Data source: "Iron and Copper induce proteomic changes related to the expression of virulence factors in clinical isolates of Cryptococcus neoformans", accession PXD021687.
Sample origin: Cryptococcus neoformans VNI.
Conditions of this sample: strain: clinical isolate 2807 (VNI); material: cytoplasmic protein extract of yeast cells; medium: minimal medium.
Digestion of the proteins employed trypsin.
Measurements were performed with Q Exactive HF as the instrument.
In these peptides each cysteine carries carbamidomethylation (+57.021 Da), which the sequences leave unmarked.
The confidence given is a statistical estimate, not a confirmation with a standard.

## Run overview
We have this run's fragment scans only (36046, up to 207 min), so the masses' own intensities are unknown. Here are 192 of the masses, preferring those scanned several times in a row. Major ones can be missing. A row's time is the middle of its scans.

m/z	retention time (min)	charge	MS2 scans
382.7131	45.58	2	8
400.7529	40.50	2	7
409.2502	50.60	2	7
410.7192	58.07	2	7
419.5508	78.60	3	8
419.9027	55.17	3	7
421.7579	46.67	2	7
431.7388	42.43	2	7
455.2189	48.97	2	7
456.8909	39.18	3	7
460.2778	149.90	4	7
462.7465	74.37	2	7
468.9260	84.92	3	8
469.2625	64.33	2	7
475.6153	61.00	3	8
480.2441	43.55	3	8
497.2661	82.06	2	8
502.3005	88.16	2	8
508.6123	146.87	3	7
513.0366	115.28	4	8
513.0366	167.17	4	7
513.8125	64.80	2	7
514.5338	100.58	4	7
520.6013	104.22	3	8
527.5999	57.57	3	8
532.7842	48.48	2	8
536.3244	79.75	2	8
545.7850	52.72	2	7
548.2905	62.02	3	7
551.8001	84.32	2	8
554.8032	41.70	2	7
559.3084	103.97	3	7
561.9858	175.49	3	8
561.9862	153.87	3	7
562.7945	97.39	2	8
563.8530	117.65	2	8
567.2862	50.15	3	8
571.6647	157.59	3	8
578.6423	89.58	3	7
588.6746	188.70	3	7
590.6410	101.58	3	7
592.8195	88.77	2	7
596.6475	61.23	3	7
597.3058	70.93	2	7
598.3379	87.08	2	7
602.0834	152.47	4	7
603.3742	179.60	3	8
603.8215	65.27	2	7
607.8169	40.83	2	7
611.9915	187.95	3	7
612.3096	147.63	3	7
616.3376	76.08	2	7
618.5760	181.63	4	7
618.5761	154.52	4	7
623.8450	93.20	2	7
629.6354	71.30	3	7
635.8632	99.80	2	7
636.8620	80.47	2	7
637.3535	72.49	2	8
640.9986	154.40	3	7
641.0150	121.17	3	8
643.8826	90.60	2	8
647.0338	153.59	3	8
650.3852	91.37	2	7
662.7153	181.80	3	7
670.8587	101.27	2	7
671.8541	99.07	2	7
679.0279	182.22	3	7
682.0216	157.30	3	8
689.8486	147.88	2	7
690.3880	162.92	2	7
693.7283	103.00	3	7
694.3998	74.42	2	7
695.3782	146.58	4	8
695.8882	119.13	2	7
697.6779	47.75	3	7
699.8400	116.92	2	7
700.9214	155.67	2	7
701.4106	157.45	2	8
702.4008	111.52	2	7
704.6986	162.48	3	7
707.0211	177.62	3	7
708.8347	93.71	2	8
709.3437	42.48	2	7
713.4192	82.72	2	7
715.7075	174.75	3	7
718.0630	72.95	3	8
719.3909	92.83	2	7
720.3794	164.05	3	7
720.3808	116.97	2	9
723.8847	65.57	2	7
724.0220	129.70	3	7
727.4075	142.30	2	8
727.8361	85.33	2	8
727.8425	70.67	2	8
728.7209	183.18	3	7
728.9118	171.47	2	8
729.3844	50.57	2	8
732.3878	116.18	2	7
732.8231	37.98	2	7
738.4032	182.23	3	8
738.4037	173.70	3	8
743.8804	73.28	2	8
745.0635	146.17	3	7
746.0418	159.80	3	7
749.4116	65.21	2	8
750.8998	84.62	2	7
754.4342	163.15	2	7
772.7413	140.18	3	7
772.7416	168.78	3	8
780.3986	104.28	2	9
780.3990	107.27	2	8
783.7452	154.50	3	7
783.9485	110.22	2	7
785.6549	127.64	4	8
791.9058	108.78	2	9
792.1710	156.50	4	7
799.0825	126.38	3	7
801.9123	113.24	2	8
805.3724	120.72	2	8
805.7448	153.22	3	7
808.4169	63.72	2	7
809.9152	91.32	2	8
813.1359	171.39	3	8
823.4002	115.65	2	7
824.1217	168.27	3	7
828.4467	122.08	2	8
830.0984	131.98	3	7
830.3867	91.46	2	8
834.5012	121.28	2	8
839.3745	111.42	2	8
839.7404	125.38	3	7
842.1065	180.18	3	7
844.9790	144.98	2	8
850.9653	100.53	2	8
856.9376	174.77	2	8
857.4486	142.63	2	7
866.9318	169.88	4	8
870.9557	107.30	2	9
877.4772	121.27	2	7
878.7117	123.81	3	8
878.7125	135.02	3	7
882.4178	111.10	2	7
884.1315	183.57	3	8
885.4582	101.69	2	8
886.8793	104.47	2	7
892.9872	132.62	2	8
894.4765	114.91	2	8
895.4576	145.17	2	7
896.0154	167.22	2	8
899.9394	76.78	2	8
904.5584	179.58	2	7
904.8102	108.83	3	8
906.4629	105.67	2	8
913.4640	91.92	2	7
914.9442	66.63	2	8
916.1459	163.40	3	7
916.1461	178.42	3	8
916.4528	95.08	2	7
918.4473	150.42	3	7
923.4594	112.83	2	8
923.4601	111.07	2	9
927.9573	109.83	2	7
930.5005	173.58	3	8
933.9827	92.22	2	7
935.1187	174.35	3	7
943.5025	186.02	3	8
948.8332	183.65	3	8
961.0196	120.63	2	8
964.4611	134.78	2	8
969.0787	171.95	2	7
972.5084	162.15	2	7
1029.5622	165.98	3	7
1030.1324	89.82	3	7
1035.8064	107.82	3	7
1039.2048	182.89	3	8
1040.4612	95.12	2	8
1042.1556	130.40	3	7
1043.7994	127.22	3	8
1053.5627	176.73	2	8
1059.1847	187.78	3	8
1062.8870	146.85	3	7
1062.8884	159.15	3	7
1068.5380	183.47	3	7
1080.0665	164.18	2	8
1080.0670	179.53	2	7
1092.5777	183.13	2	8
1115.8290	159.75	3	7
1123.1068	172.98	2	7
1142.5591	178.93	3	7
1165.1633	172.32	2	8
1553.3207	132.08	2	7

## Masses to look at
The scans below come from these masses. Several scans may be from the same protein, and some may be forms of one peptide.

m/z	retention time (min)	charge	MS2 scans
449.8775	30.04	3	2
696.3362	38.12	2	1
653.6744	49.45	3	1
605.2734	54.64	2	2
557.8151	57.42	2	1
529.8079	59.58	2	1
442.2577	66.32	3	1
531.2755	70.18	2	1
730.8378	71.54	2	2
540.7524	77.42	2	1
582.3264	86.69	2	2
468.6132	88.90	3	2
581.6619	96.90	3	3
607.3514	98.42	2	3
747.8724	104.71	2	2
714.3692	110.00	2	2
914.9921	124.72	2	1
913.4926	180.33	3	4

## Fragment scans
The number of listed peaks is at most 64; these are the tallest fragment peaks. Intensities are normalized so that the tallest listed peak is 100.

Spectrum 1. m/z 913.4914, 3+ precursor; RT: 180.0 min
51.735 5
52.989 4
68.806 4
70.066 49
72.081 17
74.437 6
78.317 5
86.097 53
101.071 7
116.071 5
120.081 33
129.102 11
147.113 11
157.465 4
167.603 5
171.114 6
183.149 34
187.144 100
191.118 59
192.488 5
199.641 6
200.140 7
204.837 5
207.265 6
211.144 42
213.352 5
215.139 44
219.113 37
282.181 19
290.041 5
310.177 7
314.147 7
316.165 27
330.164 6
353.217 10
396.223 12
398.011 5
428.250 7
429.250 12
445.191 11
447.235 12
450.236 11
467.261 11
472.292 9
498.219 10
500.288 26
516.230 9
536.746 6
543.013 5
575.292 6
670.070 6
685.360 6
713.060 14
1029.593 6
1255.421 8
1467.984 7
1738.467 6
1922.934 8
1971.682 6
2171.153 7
Hits:
#1 AFPLANAQLTNQILDLIQQAQHYK (very likely, 90%)
Protein: 13 kDa ribonucleoprotein-associated protein (CNAG_03435, J9VVL6)
Peak labels: a2 (191.118), L/I immonium (86.097), P immonium (70.066), b2 (219.113), F immonium (120.081), b3 (316.165), b5 (500.288), int PLA (282.181), int PLAN (396.223), y3 (447.235), b4 (429.250), y1 (147.113), y1-H2O (129.102), int PLANA (467.261), a5 (472.292), y2 (310.177), int NAQ (314.147), Q immonium (101.071), b7 (685.360), y4 (575.292)

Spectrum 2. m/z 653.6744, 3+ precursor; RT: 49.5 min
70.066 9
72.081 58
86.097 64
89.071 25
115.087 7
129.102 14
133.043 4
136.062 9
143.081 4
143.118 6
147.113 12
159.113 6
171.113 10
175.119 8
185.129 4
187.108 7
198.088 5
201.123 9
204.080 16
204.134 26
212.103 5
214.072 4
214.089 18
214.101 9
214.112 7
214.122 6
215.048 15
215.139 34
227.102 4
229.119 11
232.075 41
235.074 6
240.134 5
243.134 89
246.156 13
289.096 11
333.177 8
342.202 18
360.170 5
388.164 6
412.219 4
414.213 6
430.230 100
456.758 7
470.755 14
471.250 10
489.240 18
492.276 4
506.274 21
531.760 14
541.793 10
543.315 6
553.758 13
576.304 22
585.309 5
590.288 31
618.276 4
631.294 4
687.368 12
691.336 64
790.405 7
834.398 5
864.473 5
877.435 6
Hits:
#1 ACGVSRPVIAASVTTNEAR (near certain, 99%)
Protein: 13 kDa ribonucleoprotein-associated protein (CNAG_03435, J9VVL6)
Peak labels: y6 (691.336), L/I immonium (86.097), V immonium (72.081), b2 (232.075), y5 (590.288), b12-H2O 2+ (576.304), b10 2+ (506.274), y4 (489.240), a2 (204.080), b9 2+ (470.755), y2 (246.156), b3 (289.096), b11 2+ (541.793), int VT (201.123), P immonium (70.066), y1 (175.119), int AA-CO (115.087), y7 (790.405), int VS (187.108), int VS-CO (159.113), y8 (877.435), b4 (388.164), b8 2+ (414.213), b12 2+ (585.309), a4 (360.170), y17 2+ (864.473), b6 (631.294), C(cam) immonium (133.043), int IA (185.129), int AA (143.081)
Apparently also in the isolation window: IEVEM(ox)GSIPEGK, charge 2, m/z 652.82; its peaks: y1 (147.113), y2 (204.134), b2 (243.134), y3 (333.177), b3 (342.202), y4 (430.230), y5 (543.315), b5 (618.276), y7 (687.368), y8 (834.398)

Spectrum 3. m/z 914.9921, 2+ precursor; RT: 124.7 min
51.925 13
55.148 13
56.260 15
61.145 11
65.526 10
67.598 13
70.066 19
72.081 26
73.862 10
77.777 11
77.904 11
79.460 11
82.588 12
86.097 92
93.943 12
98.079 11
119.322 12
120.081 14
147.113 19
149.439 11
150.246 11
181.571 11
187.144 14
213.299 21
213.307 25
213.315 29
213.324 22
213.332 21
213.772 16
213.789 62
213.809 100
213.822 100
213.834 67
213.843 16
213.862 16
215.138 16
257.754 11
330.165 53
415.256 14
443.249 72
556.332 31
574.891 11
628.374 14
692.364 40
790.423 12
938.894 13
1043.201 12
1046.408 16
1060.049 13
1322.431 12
Hits:
#1 ITDLISFYALPSTIM(ox)K (very likely, 90%)
Protein: Glycylpeptide N-tetradecanoyltransferase (CNAG_07926, J9W0M7)
Peak labels: L/I immonium (86.097), b4 (443.249), b3 (330.165), y6 (692.364), b5 (556.332), P immonium (70.066), y1 (147.113), b2 (215.138), a4 (415.256), F immonium (120.081), a2 (187.144)

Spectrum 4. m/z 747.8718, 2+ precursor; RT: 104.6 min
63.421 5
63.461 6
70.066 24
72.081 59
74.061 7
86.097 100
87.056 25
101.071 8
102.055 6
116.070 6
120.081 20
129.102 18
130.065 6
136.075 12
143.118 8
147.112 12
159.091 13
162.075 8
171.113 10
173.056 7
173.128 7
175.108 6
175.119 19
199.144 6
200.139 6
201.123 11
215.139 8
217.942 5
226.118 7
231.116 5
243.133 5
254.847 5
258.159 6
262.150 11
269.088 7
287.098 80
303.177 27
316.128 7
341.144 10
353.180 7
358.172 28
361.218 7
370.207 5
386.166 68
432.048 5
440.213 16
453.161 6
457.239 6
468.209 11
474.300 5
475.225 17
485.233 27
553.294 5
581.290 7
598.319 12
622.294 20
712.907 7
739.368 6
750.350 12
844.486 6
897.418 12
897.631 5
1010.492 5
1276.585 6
Hits:
#1 DGNVVLFQFGDQR (near certain, 99%)
Protein: Dipeptidyl aminopeptidase (CNAG_06416, J9W104)
Peak labels: L/I immonium (86.097), b3 (287.098), b4 (386.166), V immonium (72.081), a4 (358.172), y2 (303.177), b5 (485.233), N immonium (87.056), y5 (622.294), F immonium (120.081), y1 (175.119), y4 (475.225), y6 (750.350), y7 (897.418), b6 (598.319), b5-NH3 (468.209), Q immonium (101.071), b3-H2O (269.088), b6-NH3 (581.290), b2 (173.056), int VV (199.144), a5 (457.239), int GNVV (370.207)

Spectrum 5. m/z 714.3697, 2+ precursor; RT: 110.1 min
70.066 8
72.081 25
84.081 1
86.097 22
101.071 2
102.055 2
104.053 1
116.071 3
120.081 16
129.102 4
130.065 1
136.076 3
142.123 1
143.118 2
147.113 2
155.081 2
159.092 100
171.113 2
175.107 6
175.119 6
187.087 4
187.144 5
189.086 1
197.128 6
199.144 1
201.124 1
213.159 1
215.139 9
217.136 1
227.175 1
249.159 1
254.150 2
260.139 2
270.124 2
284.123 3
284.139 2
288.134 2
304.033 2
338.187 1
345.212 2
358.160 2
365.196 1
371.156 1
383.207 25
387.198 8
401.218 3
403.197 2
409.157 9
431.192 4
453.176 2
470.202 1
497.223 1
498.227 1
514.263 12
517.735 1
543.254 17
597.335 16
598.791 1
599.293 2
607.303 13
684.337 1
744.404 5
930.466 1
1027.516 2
Hits:
#1 LTWPGEFPLPDR (near certain, 99%)
Protein: Dipeptidyl aminopeptidase (CNAG_06416, J9W104)
Peak labels: W immonium (159.092), b3-H2O (383.207), L/I immonium (86.097), y5 (597.335), F immonium (120.081), y10 2+ (607.303), y9 2+ (514.263), b2 (215.139), y3 (387.198), P immonium (70.066), b2-H2O (197.128), y1 (175.119), a2 (187.144), y6 (744.404), int PGEF (431.192), b3 (401.218), int PGE (284.123), int PG (155.081), int TW-H2O (270.124), E immonium (102.055), y9 (1027.516), int TW (288.134), y10-NH3 2+ M+1 (599.293), int WP (284.139), int TW-CO (260.139), b6 (684.337), y8 (930.466), int WPGE (470.202), y10-NH3 2+ (598.791)

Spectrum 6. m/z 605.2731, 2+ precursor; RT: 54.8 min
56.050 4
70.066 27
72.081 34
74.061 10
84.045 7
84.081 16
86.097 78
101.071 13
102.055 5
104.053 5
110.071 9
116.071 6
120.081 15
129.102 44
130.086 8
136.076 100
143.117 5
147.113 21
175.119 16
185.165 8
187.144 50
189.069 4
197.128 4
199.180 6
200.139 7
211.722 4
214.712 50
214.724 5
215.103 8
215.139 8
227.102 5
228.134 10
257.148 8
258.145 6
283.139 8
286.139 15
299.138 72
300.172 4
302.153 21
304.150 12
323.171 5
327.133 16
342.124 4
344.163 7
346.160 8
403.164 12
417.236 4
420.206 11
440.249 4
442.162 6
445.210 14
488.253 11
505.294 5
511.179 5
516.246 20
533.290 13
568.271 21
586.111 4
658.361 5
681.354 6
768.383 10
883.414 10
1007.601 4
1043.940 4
Hits:
#1 YYDSIYTER (near certain, 99%)
Protein: Dipeptidyl aminopeptidase (CNAG_06416, J9W104)
Peak labels: Y immonium (136.076), L/I immonium (86.097), a2 (299.138), y4 (568.271), b2 (327.133), y1 (175.119), y7 (883.414), y6 (768.383), T immonium (74.061), E-H2O immonium (84.045), y5 (681.354), b3 (442.162), b4-H2O (511.179), E immonium (102.055)

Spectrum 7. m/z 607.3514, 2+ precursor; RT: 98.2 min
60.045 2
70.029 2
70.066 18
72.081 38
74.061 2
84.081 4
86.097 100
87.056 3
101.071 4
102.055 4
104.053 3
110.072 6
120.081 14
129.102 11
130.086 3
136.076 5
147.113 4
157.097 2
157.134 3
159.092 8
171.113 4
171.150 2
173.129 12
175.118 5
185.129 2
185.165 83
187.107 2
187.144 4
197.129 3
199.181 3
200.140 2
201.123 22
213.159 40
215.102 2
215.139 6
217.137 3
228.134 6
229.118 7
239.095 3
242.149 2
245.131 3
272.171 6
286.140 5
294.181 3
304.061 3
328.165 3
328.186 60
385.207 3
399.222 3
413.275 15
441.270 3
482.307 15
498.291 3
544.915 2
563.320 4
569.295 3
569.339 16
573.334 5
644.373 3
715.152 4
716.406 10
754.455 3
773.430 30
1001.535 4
Hits:
#1 LVDIGFSPLPR (near certain, 99%)
Protein: Glycylpeptide N-tetradecanoyltransferase (CNAG_07926, J9W0M7)
Peak labels: L/I immonium (86.097), a2 (185.165), b3 (328.186), b2 (213.159), V immonium (72.081), y7 (773.430), int DI-CO (201.123), P immonium (70.066), y5 (569.339), a4 (413.275), y4 (482.307), F immonium (120.081), y6 (716.406), int DI (229.118), y2 (272.171), y1 (175.118), int DIG (286.140), y9 (1001.535), int IG (171.113), b4 (441.270), int VDIG (385.207), b5 (498.291), S immonium (60.045), int VD (215.102), int VD-CO (187.107)

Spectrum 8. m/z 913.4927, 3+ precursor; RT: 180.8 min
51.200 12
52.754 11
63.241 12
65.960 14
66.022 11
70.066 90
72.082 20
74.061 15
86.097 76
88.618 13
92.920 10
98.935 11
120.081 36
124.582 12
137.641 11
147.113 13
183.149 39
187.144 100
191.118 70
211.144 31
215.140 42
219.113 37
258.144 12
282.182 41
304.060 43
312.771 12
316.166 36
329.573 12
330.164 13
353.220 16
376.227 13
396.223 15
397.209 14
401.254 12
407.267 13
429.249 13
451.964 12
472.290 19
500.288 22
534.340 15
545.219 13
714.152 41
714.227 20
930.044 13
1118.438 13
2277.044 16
The same precursor as scan 1. The peaks in common include scan 1's b2, b3, b4, b5 and y1.
Hits:
#1 AFPLANAQLTNQILDLIQQAQHYK (toss-up, 60%)
#2 something else (toss-up, 40%)
Protein: 13 kDa ribonucleoprotein-associated protein (CNAG_03435, J9VVL6), if the peptide is right
Peak labels: P immonium (70.066), L/I immonium (86.097), a2 (191.118), int PLA (282.182), b2 (219.113), b3 (316.166), F immonium (120.081), b5 (500.288), a5 (472.290), y1 2+ (74.061), int PLAN (396.223), b4 (429.249), y1 (147.113), a4 (401.254)

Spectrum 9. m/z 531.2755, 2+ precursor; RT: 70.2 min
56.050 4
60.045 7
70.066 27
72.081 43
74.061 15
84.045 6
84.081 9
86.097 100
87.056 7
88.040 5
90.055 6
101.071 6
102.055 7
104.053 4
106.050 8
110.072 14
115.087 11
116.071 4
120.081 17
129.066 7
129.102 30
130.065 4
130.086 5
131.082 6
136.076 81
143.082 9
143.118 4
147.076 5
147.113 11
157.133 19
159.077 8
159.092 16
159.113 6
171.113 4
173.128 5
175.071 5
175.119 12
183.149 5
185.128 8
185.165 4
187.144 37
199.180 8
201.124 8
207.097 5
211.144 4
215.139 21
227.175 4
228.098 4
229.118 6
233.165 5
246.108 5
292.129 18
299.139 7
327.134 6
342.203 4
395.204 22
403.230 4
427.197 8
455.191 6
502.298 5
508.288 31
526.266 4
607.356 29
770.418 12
Hits:
#1 AGYYVLGYR (near certain, 99%)
Protein: Dipeptidyl aminopeptidase (CNAG_06416, J9W104)
Peak labels: L/I immonium (86.097), Y immonium (136.076), V immonium (72.081), y4 (508.288), y5 (607.356), y3 (395.204), b3 (292.129), y1 (175.119), y6 (770.418), a4 (427.197), b2 (129.066), int YY-CO (299.139), b4 (455.191), int YY (327.134), a2 (101.071), int LG (171.113), int LG-CO (143.118)

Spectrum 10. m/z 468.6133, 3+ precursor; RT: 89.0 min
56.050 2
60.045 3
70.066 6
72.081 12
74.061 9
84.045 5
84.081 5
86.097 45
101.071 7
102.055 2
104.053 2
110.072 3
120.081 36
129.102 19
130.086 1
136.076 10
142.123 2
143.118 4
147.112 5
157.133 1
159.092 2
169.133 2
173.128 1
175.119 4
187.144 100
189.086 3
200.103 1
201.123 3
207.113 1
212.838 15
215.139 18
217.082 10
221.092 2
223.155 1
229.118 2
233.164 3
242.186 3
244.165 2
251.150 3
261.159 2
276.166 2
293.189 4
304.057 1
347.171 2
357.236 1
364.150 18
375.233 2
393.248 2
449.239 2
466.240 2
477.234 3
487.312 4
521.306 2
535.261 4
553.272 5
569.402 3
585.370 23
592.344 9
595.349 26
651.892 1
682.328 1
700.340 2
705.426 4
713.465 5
Hits:
#1 TISEFLKPLVTR (near certain, 99%)
Protein: Dipeptidyl aminopeptidase (CNAG_06416, J9W104)
Peak labels: a2 (187.144), L/I immonium (86.097), F immonium (120.081), y10 2+ (595.349), y5 (585.370), b2 (215.139), int SEF (364.150), V immonium (72.081), int SE (217.082), a1 (74.061), P immonium (70.066), E-H2O immonium (84.045), y6 (713.465), K-NH3 immonium (84.081), y8 2+ (487.312), y5 2+ (293.189), y1 (175.119), int LK (242.186), int SE-CO (189.086), int ISEF (477.234), int FL-CO (233.164), S immonium (60.045), int IS (201.123), y3 (375.233), y2 (276.166), E immonium (102.055), int FL (261.159), y6 2+ (357.236), y11 2+ (651.892), int IS-CO (173.128)

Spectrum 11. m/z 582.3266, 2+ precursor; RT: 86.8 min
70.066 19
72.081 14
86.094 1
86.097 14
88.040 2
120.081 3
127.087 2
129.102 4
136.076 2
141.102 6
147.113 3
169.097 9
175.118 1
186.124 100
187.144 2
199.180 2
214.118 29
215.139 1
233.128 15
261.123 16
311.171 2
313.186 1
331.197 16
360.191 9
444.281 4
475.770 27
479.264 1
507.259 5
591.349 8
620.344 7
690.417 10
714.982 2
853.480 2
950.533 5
Hits:
#1 NVPYVFLPSK (near certain, 99%)
Protein: 13 kDa ribonucleoprotein-associated protein (CNAG_03435, J9VVL6)
Peak labels: a2 (186.124), b2 (214.118), y8 2+ (475.770), P immonium (70.066), int PY (261.123), y3 (331.197), int PY-CO (233.128), L/I immonium (86.097), V immonium (72.081), y6 (690.417), int VPY (360.191), y5 (591.349), int PYVFL (620.344), int PYVF (507.259), y8 (950.533), y1-H2O (129.102), y4 (444.281), F immonium (120.081), y1 (147.113), y7 (853.480), Y immonium (136.076), b3 (311.171), y3-H2O (313.186)

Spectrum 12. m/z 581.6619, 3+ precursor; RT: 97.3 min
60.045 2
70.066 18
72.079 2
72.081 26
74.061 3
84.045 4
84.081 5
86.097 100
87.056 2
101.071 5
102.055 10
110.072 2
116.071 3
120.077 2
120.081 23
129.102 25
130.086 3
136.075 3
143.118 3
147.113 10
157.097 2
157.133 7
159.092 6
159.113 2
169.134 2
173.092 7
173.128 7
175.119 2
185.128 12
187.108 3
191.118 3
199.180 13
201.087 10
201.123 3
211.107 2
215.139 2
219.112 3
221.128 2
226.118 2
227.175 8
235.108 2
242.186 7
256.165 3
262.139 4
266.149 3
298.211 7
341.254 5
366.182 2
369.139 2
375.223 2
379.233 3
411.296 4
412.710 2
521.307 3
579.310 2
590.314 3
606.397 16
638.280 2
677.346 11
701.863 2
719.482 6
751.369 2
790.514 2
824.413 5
Hits: none found

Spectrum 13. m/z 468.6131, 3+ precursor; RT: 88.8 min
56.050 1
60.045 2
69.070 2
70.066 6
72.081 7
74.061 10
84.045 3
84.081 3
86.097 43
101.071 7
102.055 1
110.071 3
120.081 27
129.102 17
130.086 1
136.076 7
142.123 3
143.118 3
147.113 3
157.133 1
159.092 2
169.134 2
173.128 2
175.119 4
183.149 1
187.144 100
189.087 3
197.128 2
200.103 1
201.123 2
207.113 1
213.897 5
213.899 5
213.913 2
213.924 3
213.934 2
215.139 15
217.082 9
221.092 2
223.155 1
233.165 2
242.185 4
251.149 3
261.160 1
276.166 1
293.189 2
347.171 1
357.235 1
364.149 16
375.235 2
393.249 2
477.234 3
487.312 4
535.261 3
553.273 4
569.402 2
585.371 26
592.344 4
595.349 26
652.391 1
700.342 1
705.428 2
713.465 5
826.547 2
Same precursor as scan 10 and at about the same time. The peaks in common include scan 10's y2, y3, y5, y5 2+, y6, y6 2+, y8 2+ and y10 2+.
Hits:
#1 TISEFLKPLVTR (near certain, 99%)
Protein: Dipeptidyl aminopeptidase (CNAG_06416, J9W104)
Peak labels: a2 (187.144), L/I immonium (86.097), F immonium (120.081), y10 2+ (595.349), y5 (585.371), int SEF (364.149), b2 (215.139), a1 (74.061), int SE (217.082), V immonium (72.081), P immonium (70.066), y6 (713.465), y8 2+ (487.312), y1 (175.119), int LK (242.185), int ISEF (477.234), int SE-CO (189.087), E-H2O immonium (84.045), K-NH3 immonium (84.081), int FL-CO (233.165), S immonium (60.045), y3 (375.235), y5 2+ (293.189), int IS (201.123), y7 (826.547), int IS-CO (173.128), b2-H2O (197.128), E immonium (102.055), y2 (276.166), y6 2+ (357.235), int FL (261.160)

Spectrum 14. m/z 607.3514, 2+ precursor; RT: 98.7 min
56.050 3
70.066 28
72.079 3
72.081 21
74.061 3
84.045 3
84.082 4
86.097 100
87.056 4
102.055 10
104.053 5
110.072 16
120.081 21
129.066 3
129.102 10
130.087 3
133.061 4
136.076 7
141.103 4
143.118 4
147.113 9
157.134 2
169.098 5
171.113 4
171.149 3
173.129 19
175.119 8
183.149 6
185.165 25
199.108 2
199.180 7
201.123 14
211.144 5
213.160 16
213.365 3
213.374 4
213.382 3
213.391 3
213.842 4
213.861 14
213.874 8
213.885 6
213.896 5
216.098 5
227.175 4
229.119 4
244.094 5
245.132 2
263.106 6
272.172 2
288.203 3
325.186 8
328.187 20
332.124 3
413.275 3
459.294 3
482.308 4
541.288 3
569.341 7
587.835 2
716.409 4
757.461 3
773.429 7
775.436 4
The same precursor as scan 7 and at about the same time. Shared peaks include that scan's b2, b3, y1, y2, y4, y5, y6 and y7.
Hits:
#1 LVDIGFSPLPR (near certain, 99%)
Protein: Glycylpeptide N-tetradecanoyltransferase (CNAG_07926, J9W0M7)
Peak labels: L/I immonium (86.097), P immonium (70.066), a2 (185.165), V immonium (72.081), F immonium (120.081), b3 (328.187), b2 (213.160), int DI-CO (201.123), y1 (175.119), y5 (569.341), y7 (773.429), int PL-CO (183.149), int PL (211.144), int IG-CO (143.118), int IG (171.113), y6 (716.409), y4 (482.308), int DI (229.119), y2 (272.172)

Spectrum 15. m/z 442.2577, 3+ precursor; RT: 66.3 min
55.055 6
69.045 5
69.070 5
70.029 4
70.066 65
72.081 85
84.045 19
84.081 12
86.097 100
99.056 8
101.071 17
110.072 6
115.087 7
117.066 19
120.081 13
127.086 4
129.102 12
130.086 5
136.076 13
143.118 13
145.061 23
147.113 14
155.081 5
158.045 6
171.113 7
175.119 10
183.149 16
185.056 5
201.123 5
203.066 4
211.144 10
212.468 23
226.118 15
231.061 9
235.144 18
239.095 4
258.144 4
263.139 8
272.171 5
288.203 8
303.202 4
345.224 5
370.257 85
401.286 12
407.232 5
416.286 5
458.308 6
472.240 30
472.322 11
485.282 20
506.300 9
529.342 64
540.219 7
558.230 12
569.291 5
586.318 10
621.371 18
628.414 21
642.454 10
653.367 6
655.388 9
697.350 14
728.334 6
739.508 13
Hits:
#1 KEDVPQVGALLR (near certain, 99%)
Protein: Glycylpeptide N-tetradecanoyltransferase (CNAG_07926, J9W0M7)
Peak labels: L/I immonium (86.097), V immonium (72.081), P immonium (70.066), y5 (529.342), b4 (472.240), y6 (628.414), E-H2O immonium (84.045), Q immonium (101.071), int PQ (226.118), b6 (697.350), K-NH3 immonium (84.081), y3 (401.286), y4 (472.322), y1 (175.119), y2 (288.203), b5 (569.291), b2 (258.144)
Apparently also in the isolation window: GSPLLIGVK, charge 2, m/z 442.28; its peaks: b2 (145.061), y1 (147.113), y3 (303.202), y4 (416.286), y6 (642.454), y7 (739.508)

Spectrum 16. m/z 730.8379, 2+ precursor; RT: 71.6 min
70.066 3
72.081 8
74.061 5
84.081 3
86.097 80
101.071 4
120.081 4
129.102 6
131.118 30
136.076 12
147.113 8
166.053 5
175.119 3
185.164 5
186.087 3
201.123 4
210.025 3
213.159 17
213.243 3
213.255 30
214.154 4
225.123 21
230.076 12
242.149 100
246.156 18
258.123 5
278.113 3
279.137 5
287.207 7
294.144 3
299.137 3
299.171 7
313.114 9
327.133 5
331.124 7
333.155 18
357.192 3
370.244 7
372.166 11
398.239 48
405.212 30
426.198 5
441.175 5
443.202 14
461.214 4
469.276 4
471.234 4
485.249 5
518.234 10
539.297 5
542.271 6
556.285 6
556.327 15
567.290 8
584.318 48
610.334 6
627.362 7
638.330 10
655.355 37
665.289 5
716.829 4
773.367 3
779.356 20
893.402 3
Hits:
#1 LQYYNPSDDAFK (very likely, 90%)
Protein: Dipeptidyl aminopeptidase (CNAG_06416, J9W104)
Peak labels: b2 (242.149), L/I immonium (86.097), b3 (405.212), b2-NH3 (225.123), y7 (779.356), Y immonium (136.076), y1 (147.113), y1-H2O (129.102), int YYN (441.175), b5-NH3 (665.289), Q immonium (101.071), a2 (214.154), F immonium (120.081), P immonium (70.066), y8 (893.402), K-NH3 immonium (84.081)

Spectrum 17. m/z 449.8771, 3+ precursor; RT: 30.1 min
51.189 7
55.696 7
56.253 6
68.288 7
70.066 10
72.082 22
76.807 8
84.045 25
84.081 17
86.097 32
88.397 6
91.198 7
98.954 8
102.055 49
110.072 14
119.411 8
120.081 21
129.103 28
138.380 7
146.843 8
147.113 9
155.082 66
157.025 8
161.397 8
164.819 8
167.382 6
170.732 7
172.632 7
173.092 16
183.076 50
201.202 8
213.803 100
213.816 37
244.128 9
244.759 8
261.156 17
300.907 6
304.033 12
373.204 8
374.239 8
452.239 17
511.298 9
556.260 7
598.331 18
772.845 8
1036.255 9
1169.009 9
Hits:
#1 EAEDGTFSHINK (near certain, 99%)
Protein: Dipeptidyl aminopeptidase (CNAG_06416, J9W104)
Peak labels: b2-H2O (183.076), a1 (102.055), L/I immonium (86.097), y1-H2O (129.103), E-H2O immonium (84.045), F immonium (120.081), y5 (598.331), K-NH3 immonium (84.081), y8 2+ (452.239), y2 (261.156), a2 (173.092), H immonium (110.072), y4 (511.298), y2-NH3 (244.128), y1 (147.113), y3 (374.239), y6 2+ (373.204)

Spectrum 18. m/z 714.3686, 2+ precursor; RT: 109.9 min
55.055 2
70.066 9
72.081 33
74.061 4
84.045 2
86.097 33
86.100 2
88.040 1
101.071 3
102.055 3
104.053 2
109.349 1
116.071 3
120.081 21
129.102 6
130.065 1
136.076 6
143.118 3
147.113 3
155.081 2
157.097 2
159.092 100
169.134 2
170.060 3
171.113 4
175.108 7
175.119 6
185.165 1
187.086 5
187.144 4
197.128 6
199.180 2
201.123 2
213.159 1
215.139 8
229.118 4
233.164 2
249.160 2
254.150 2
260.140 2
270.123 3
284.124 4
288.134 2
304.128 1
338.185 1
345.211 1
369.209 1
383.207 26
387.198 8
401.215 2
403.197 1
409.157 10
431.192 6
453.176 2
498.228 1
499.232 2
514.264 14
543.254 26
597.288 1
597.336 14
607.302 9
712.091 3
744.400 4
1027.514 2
Same precursor as scan 5 and at about the same time. The peaks in common include scan 5's b3, y1, y3, y5, y6, y9, y9 2+ and y10 2+.
Hits:
#1 LTWPGEFPLPDR (near certain, 99%)
Protein: Dipeptidyl aminopeptidase (CNAG_06416, J9W104)
Peak labels: W immonium (159.092), L/I immonium (86.097), b3-H2O (383.207), F immonium (120.081), y9 2+ (514.264), y5 (597.336), y10 2+ (607.302), P immonium (70.066), b2 (215.139), y3 (387.198), y1 (175.119), int PGEF (431.192), b2-H2O (197.128), int PGE (284.124), a2 (187.144), y6 (744.400), T immonium (74.061), E immonium (102.055), int TW-H2O (270.123), int TW (288.134), E-H2O immonium (84.045), y9 (1027.514), int PG (155.081), int TW-CO (260.140), b3 (401.215), D immonium (88.040)

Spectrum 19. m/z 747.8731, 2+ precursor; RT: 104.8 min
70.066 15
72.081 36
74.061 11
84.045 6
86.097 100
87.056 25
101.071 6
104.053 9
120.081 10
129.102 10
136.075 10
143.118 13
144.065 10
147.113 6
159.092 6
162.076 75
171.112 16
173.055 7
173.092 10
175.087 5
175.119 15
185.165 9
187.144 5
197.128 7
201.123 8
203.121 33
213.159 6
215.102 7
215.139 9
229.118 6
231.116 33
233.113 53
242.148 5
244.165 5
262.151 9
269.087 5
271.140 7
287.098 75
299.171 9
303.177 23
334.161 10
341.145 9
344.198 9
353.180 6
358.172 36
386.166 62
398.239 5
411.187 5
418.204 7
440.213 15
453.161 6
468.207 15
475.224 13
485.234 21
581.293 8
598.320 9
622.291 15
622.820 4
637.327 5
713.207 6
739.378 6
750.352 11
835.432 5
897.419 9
The same precursor as scan 4 and at about the same time. The peaks in common include that scan's b5, b6, y1, y2, y4, y5, y6 and y7.
Hits:
#1 DGNVVLFQFGDQR (near certain, 99%)
Protein: Dipeptidyl aminopeptidase (CNAG_06416, J9W104)
Peak labels: L/I immonium (86.097), b3 (287.098), b4 (386.166), V immonium (72.081), a4 (358.172), N immonium (87.056), y2 (303.177), b5 (485.234), b5-NH3 (468.207), y1 (175.119), y5 (622.291), y4 (475.224), y6 (750.352), F immonium (120.081), int VL-CO (185.165), y7 (897.419), b6 (598.320), b6-NH3 (581.293), b2 (173.055), int GNV (271.140), y3 (418.204), Q immonium (101.071), Q-NH3 immonium (84.045), int VL (213.159), b3-H2O (269.087)

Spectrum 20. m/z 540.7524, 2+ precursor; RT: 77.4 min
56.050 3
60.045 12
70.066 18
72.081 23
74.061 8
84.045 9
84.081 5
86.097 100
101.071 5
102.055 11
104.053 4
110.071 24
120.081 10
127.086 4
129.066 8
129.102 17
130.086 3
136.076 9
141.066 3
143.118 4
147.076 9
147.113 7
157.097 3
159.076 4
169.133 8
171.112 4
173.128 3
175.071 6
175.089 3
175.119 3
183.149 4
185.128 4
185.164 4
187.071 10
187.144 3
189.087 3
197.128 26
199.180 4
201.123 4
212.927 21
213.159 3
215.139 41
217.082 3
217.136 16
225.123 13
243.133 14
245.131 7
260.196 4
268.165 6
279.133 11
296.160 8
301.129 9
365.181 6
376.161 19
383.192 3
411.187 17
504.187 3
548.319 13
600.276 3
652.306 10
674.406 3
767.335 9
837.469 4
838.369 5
Hits: no peptide assigned

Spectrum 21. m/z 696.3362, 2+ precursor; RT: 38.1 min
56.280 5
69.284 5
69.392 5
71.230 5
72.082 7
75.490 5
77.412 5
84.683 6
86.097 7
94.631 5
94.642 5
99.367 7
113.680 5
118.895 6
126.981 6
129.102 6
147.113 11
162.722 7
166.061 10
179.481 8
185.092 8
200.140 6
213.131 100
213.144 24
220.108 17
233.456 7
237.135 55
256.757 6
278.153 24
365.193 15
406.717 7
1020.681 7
Hits:
#1 VHQYQTELDMK (very likely, 90%)
Protein: Dipeptidyl aminopeptidase (CNAG_06416, J9W104)
Peak labels: b2 (237.135), y2 (278.153), b3 (365.193), y1 (147.113), L/I immonium (86.097), V immonium (72.082), y1-H2O (129.102)

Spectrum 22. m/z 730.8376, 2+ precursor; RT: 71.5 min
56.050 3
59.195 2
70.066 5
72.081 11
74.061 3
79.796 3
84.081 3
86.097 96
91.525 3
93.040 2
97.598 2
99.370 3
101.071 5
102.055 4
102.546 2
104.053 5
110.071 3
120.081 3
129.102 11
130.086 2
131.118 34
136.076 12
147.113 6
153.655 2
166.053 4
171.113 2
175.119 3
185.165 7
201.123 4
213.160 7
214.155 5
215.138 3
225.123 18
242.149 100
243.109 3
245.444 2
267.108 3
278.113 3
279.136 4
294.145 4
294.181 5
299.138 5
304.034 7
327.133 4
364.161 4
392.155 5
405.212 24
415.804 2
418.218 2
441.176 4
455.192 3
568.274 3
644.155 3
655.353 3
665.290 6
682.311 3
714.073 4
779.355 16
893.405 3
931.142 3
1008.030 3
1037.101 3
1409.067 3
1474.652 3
The same precursor as scan 16 and at about the same time. Recurring here: that scan's b2, b3, y1, y7 and y8.
Hits:
#1 LQYYNPSDDAFK (near certain, 99%)
Protein: Dipeptidyl aminopeptidase (CNAG_06416, J9W104)
Peak labels: b2 (242.149), L/I immonium (86.097), b3 (405.212), b2-NH3 (225.123), y7 (779.355), Y immonium (136.076), y1-H2O (129.102), b5-NH3 (665.290), y1 (147.113), P immonium (70.066), a2 (214.155), Q immonium (101.071), y2 (294.181), int YY-CO (299.138), int YYN (441.176), int YY (327.133), int QYY (455.192), b5 (682.311), y8 (893.405), F immonium (120.081), K-NH3 immonium (84.081), int YN (278.113), b4 (568.274), y1-NH3 (130.086)

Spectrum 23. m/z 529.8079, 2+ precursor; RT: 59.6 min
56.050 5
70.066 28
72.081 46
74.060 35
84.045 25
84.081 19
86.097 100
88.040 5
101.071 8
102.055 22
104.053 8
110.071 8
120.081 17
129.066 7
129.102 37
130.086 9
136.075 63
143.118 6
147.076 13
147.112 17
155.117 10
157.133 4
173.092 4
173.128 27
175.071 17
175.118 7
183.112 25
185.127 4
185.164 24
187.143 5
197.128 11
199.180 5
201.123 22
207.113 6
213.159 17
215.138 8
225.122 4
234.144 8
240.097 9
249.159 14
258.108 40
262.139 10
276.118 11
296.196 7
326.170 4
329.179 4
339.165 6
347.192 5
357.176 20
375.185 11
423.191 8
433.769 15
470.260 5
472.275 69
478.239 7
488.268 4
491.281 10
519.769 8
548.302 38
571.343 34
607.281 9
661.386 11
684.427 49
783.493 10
Hits:
#1 SSTVLVPIDK (near certain, 99%)
Protein: FAS1 domain-containing protein (CNAG_00893, J9VL77)
Peak labels: L/I immonium (86.097), y4 (472.275), y6 (684.427), V immonium (72.081), b3-H2O (258.108), y1-H2O (129.102), T immonium (74.060), y5 (571.343), P immonium (70.066), int TV-CO (173.128), int TV-H2O (183.112), int VL-CO (185.164), int TV (201.123), b4-H2O (357.176), K-NH3 immonium (84.081), int VL (213.159), y1 (147.112), b2 (175.071), y8-H2O 2+ (433.769), a2 (147.076), int VP (197.128), b3 (276.118), b4 (375.185), y7 (783.493), y2 (262.139), y1-NH3 (130.086), b5-H2O (470.260), a4 (347.192), D immonium (88.040), int PID (326.170), b5 (488.268)

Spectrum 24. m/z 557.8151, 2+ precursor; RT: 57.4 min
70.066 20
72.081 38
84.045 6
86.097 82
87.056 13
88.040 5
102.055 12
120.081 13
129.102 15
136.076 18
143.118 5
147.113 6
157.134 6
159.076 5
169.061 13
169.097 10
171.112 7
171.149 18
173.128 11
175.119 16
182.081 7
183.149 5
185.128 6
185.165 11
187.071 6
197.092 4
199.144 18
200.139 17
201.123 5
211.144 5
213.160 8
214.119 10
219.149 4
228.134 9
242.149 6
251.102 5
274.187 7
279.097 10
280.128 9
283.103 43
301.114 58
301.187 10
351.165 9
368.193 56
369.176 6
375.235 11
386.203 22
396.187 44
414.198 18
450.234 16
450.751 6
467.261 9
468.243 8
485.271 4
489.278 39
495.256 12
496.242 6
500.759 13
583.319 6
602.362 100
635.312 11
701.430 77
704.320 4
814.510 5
Hits:
#1 EGNIVLNTVR (near certain, 99%)
Protein: Dipeptidyl aminopeptidase (CNAG_06416, J9W104)
Peak labels: y5 (602.362), L/I immonium (86.097), y6 (701.430), b3 (301.114), b4-H2O (396.187), b3-H2O (283.103), y4 (489.278), V immonium (72.081), a4 (386.203), b4 (414.198), int NI-CO (200.139), y1 (175.119), N immonium (87.056), b2-H2O (169.061), a1 (102.055), b5-H2O (495.256), y3 (375.235), int TV-CO (173.128), int IV-CO (185.165), int NI (228.134), int IV (213.160), y2 (274.187), E-H2O immonium (84.045), b2 (187.071), b5-NH3 (496.242), int TV (201.123), y7 (814.510), a2 (159.076)

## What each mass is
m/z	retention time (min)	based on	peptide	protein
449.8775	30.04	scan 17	EAEDGTFSHINK	Dipeptidyl aminopeptidase (J9W104)
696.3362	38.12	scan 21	VHQYQTELDMK	Dipeptidyl aminopeptidase (J9W104)
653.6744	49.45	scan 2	ACGVSRPVIAASVTTNEAR	13 kDa ribonucleoprotein-associated protein (J9VVL6)
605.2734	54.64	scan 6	YYDSIYTER	Dipeptidyl aminopeptidase (J9W104)
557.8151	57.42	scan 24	EGNIVLNTVR	Dipeptidyl aminopeptidase (J9W104)
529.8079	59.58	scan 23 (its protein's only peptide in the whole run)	SSTVLVPIDK	FAS1 domain-containing protein (J9VL77) (rests on one peptide)
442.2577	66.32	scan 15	KEDVPQVGALLR	Glycylpeptide N-tetradecanoyltransferase (J9W0M7)
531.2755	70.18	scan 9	AGYYVLGYR	Dipeptidyl aminopeptidase (J9W104)
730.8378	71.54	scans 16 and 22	LQYYNPSDDAFK	Dipeptidyl aminopeptidase (J9W104)
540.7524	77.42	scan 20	unknown	-
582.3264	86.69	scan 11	NVPYVFLPSK	13 kDa ribonucleoprotein-associated protein (J9VVL6)
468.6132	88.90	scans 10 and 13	TISEFLKPLVTR	Dipeptidyl aminopeptidase (J9W104)
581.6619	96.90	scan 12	unknown	-
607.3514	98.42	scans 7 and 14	LVDIGFSPLPR	Glycylpeptide N-tetradecanoyltransferase (J9W0M7)
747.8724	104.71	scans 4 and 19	DGNVVLFQFGDQR	Dipeptidyl aminopeptidase (J9W104)
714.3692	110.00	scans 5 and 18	LTWPGEFPLPDR	Dipeptidyl aminopeptidase (J9W104)
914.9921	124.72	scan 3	ITDLISFYALPSTIM(ox)K	Glycylpeptide N-tetradecanoyltransferase (J9W0M7)
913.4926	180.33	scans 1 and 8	AFPLANAQLTNQILDLIQQAQHYK	13 kDa ribonucleoprotein-associated protein (J9VVL6)

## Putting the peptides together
- Scans 1, 2 and 11: 3 peptides of 13 kDa ribonucleoprotein-associated protein (CNAG_03435, J9VVL6). These scans cover residues 9-32, 76-85 and 91-109 of its 127 residues. Scan 8 may belong here too.
- Scans 3, 7, 14 and 15: 3 peptides of Glycylpeptide N-tetradecanoyltransferase (CNAG_07926, J9W0M7). These scans cover residues 347-357, 384-395 and 447-462 of its 598 residues.
- Scans 4, 5, 6, 9, 10, 13, 16, 17, 18, 19, 21, 22 and 24: 9 peptides of Dipeptidyl aminopeptidase (CNAG_06416, J9W104). These scans cover residues 129-150, 322-344, 379-390, 414-426, 569-577, 609-620 and 769-777 of its 879 residues.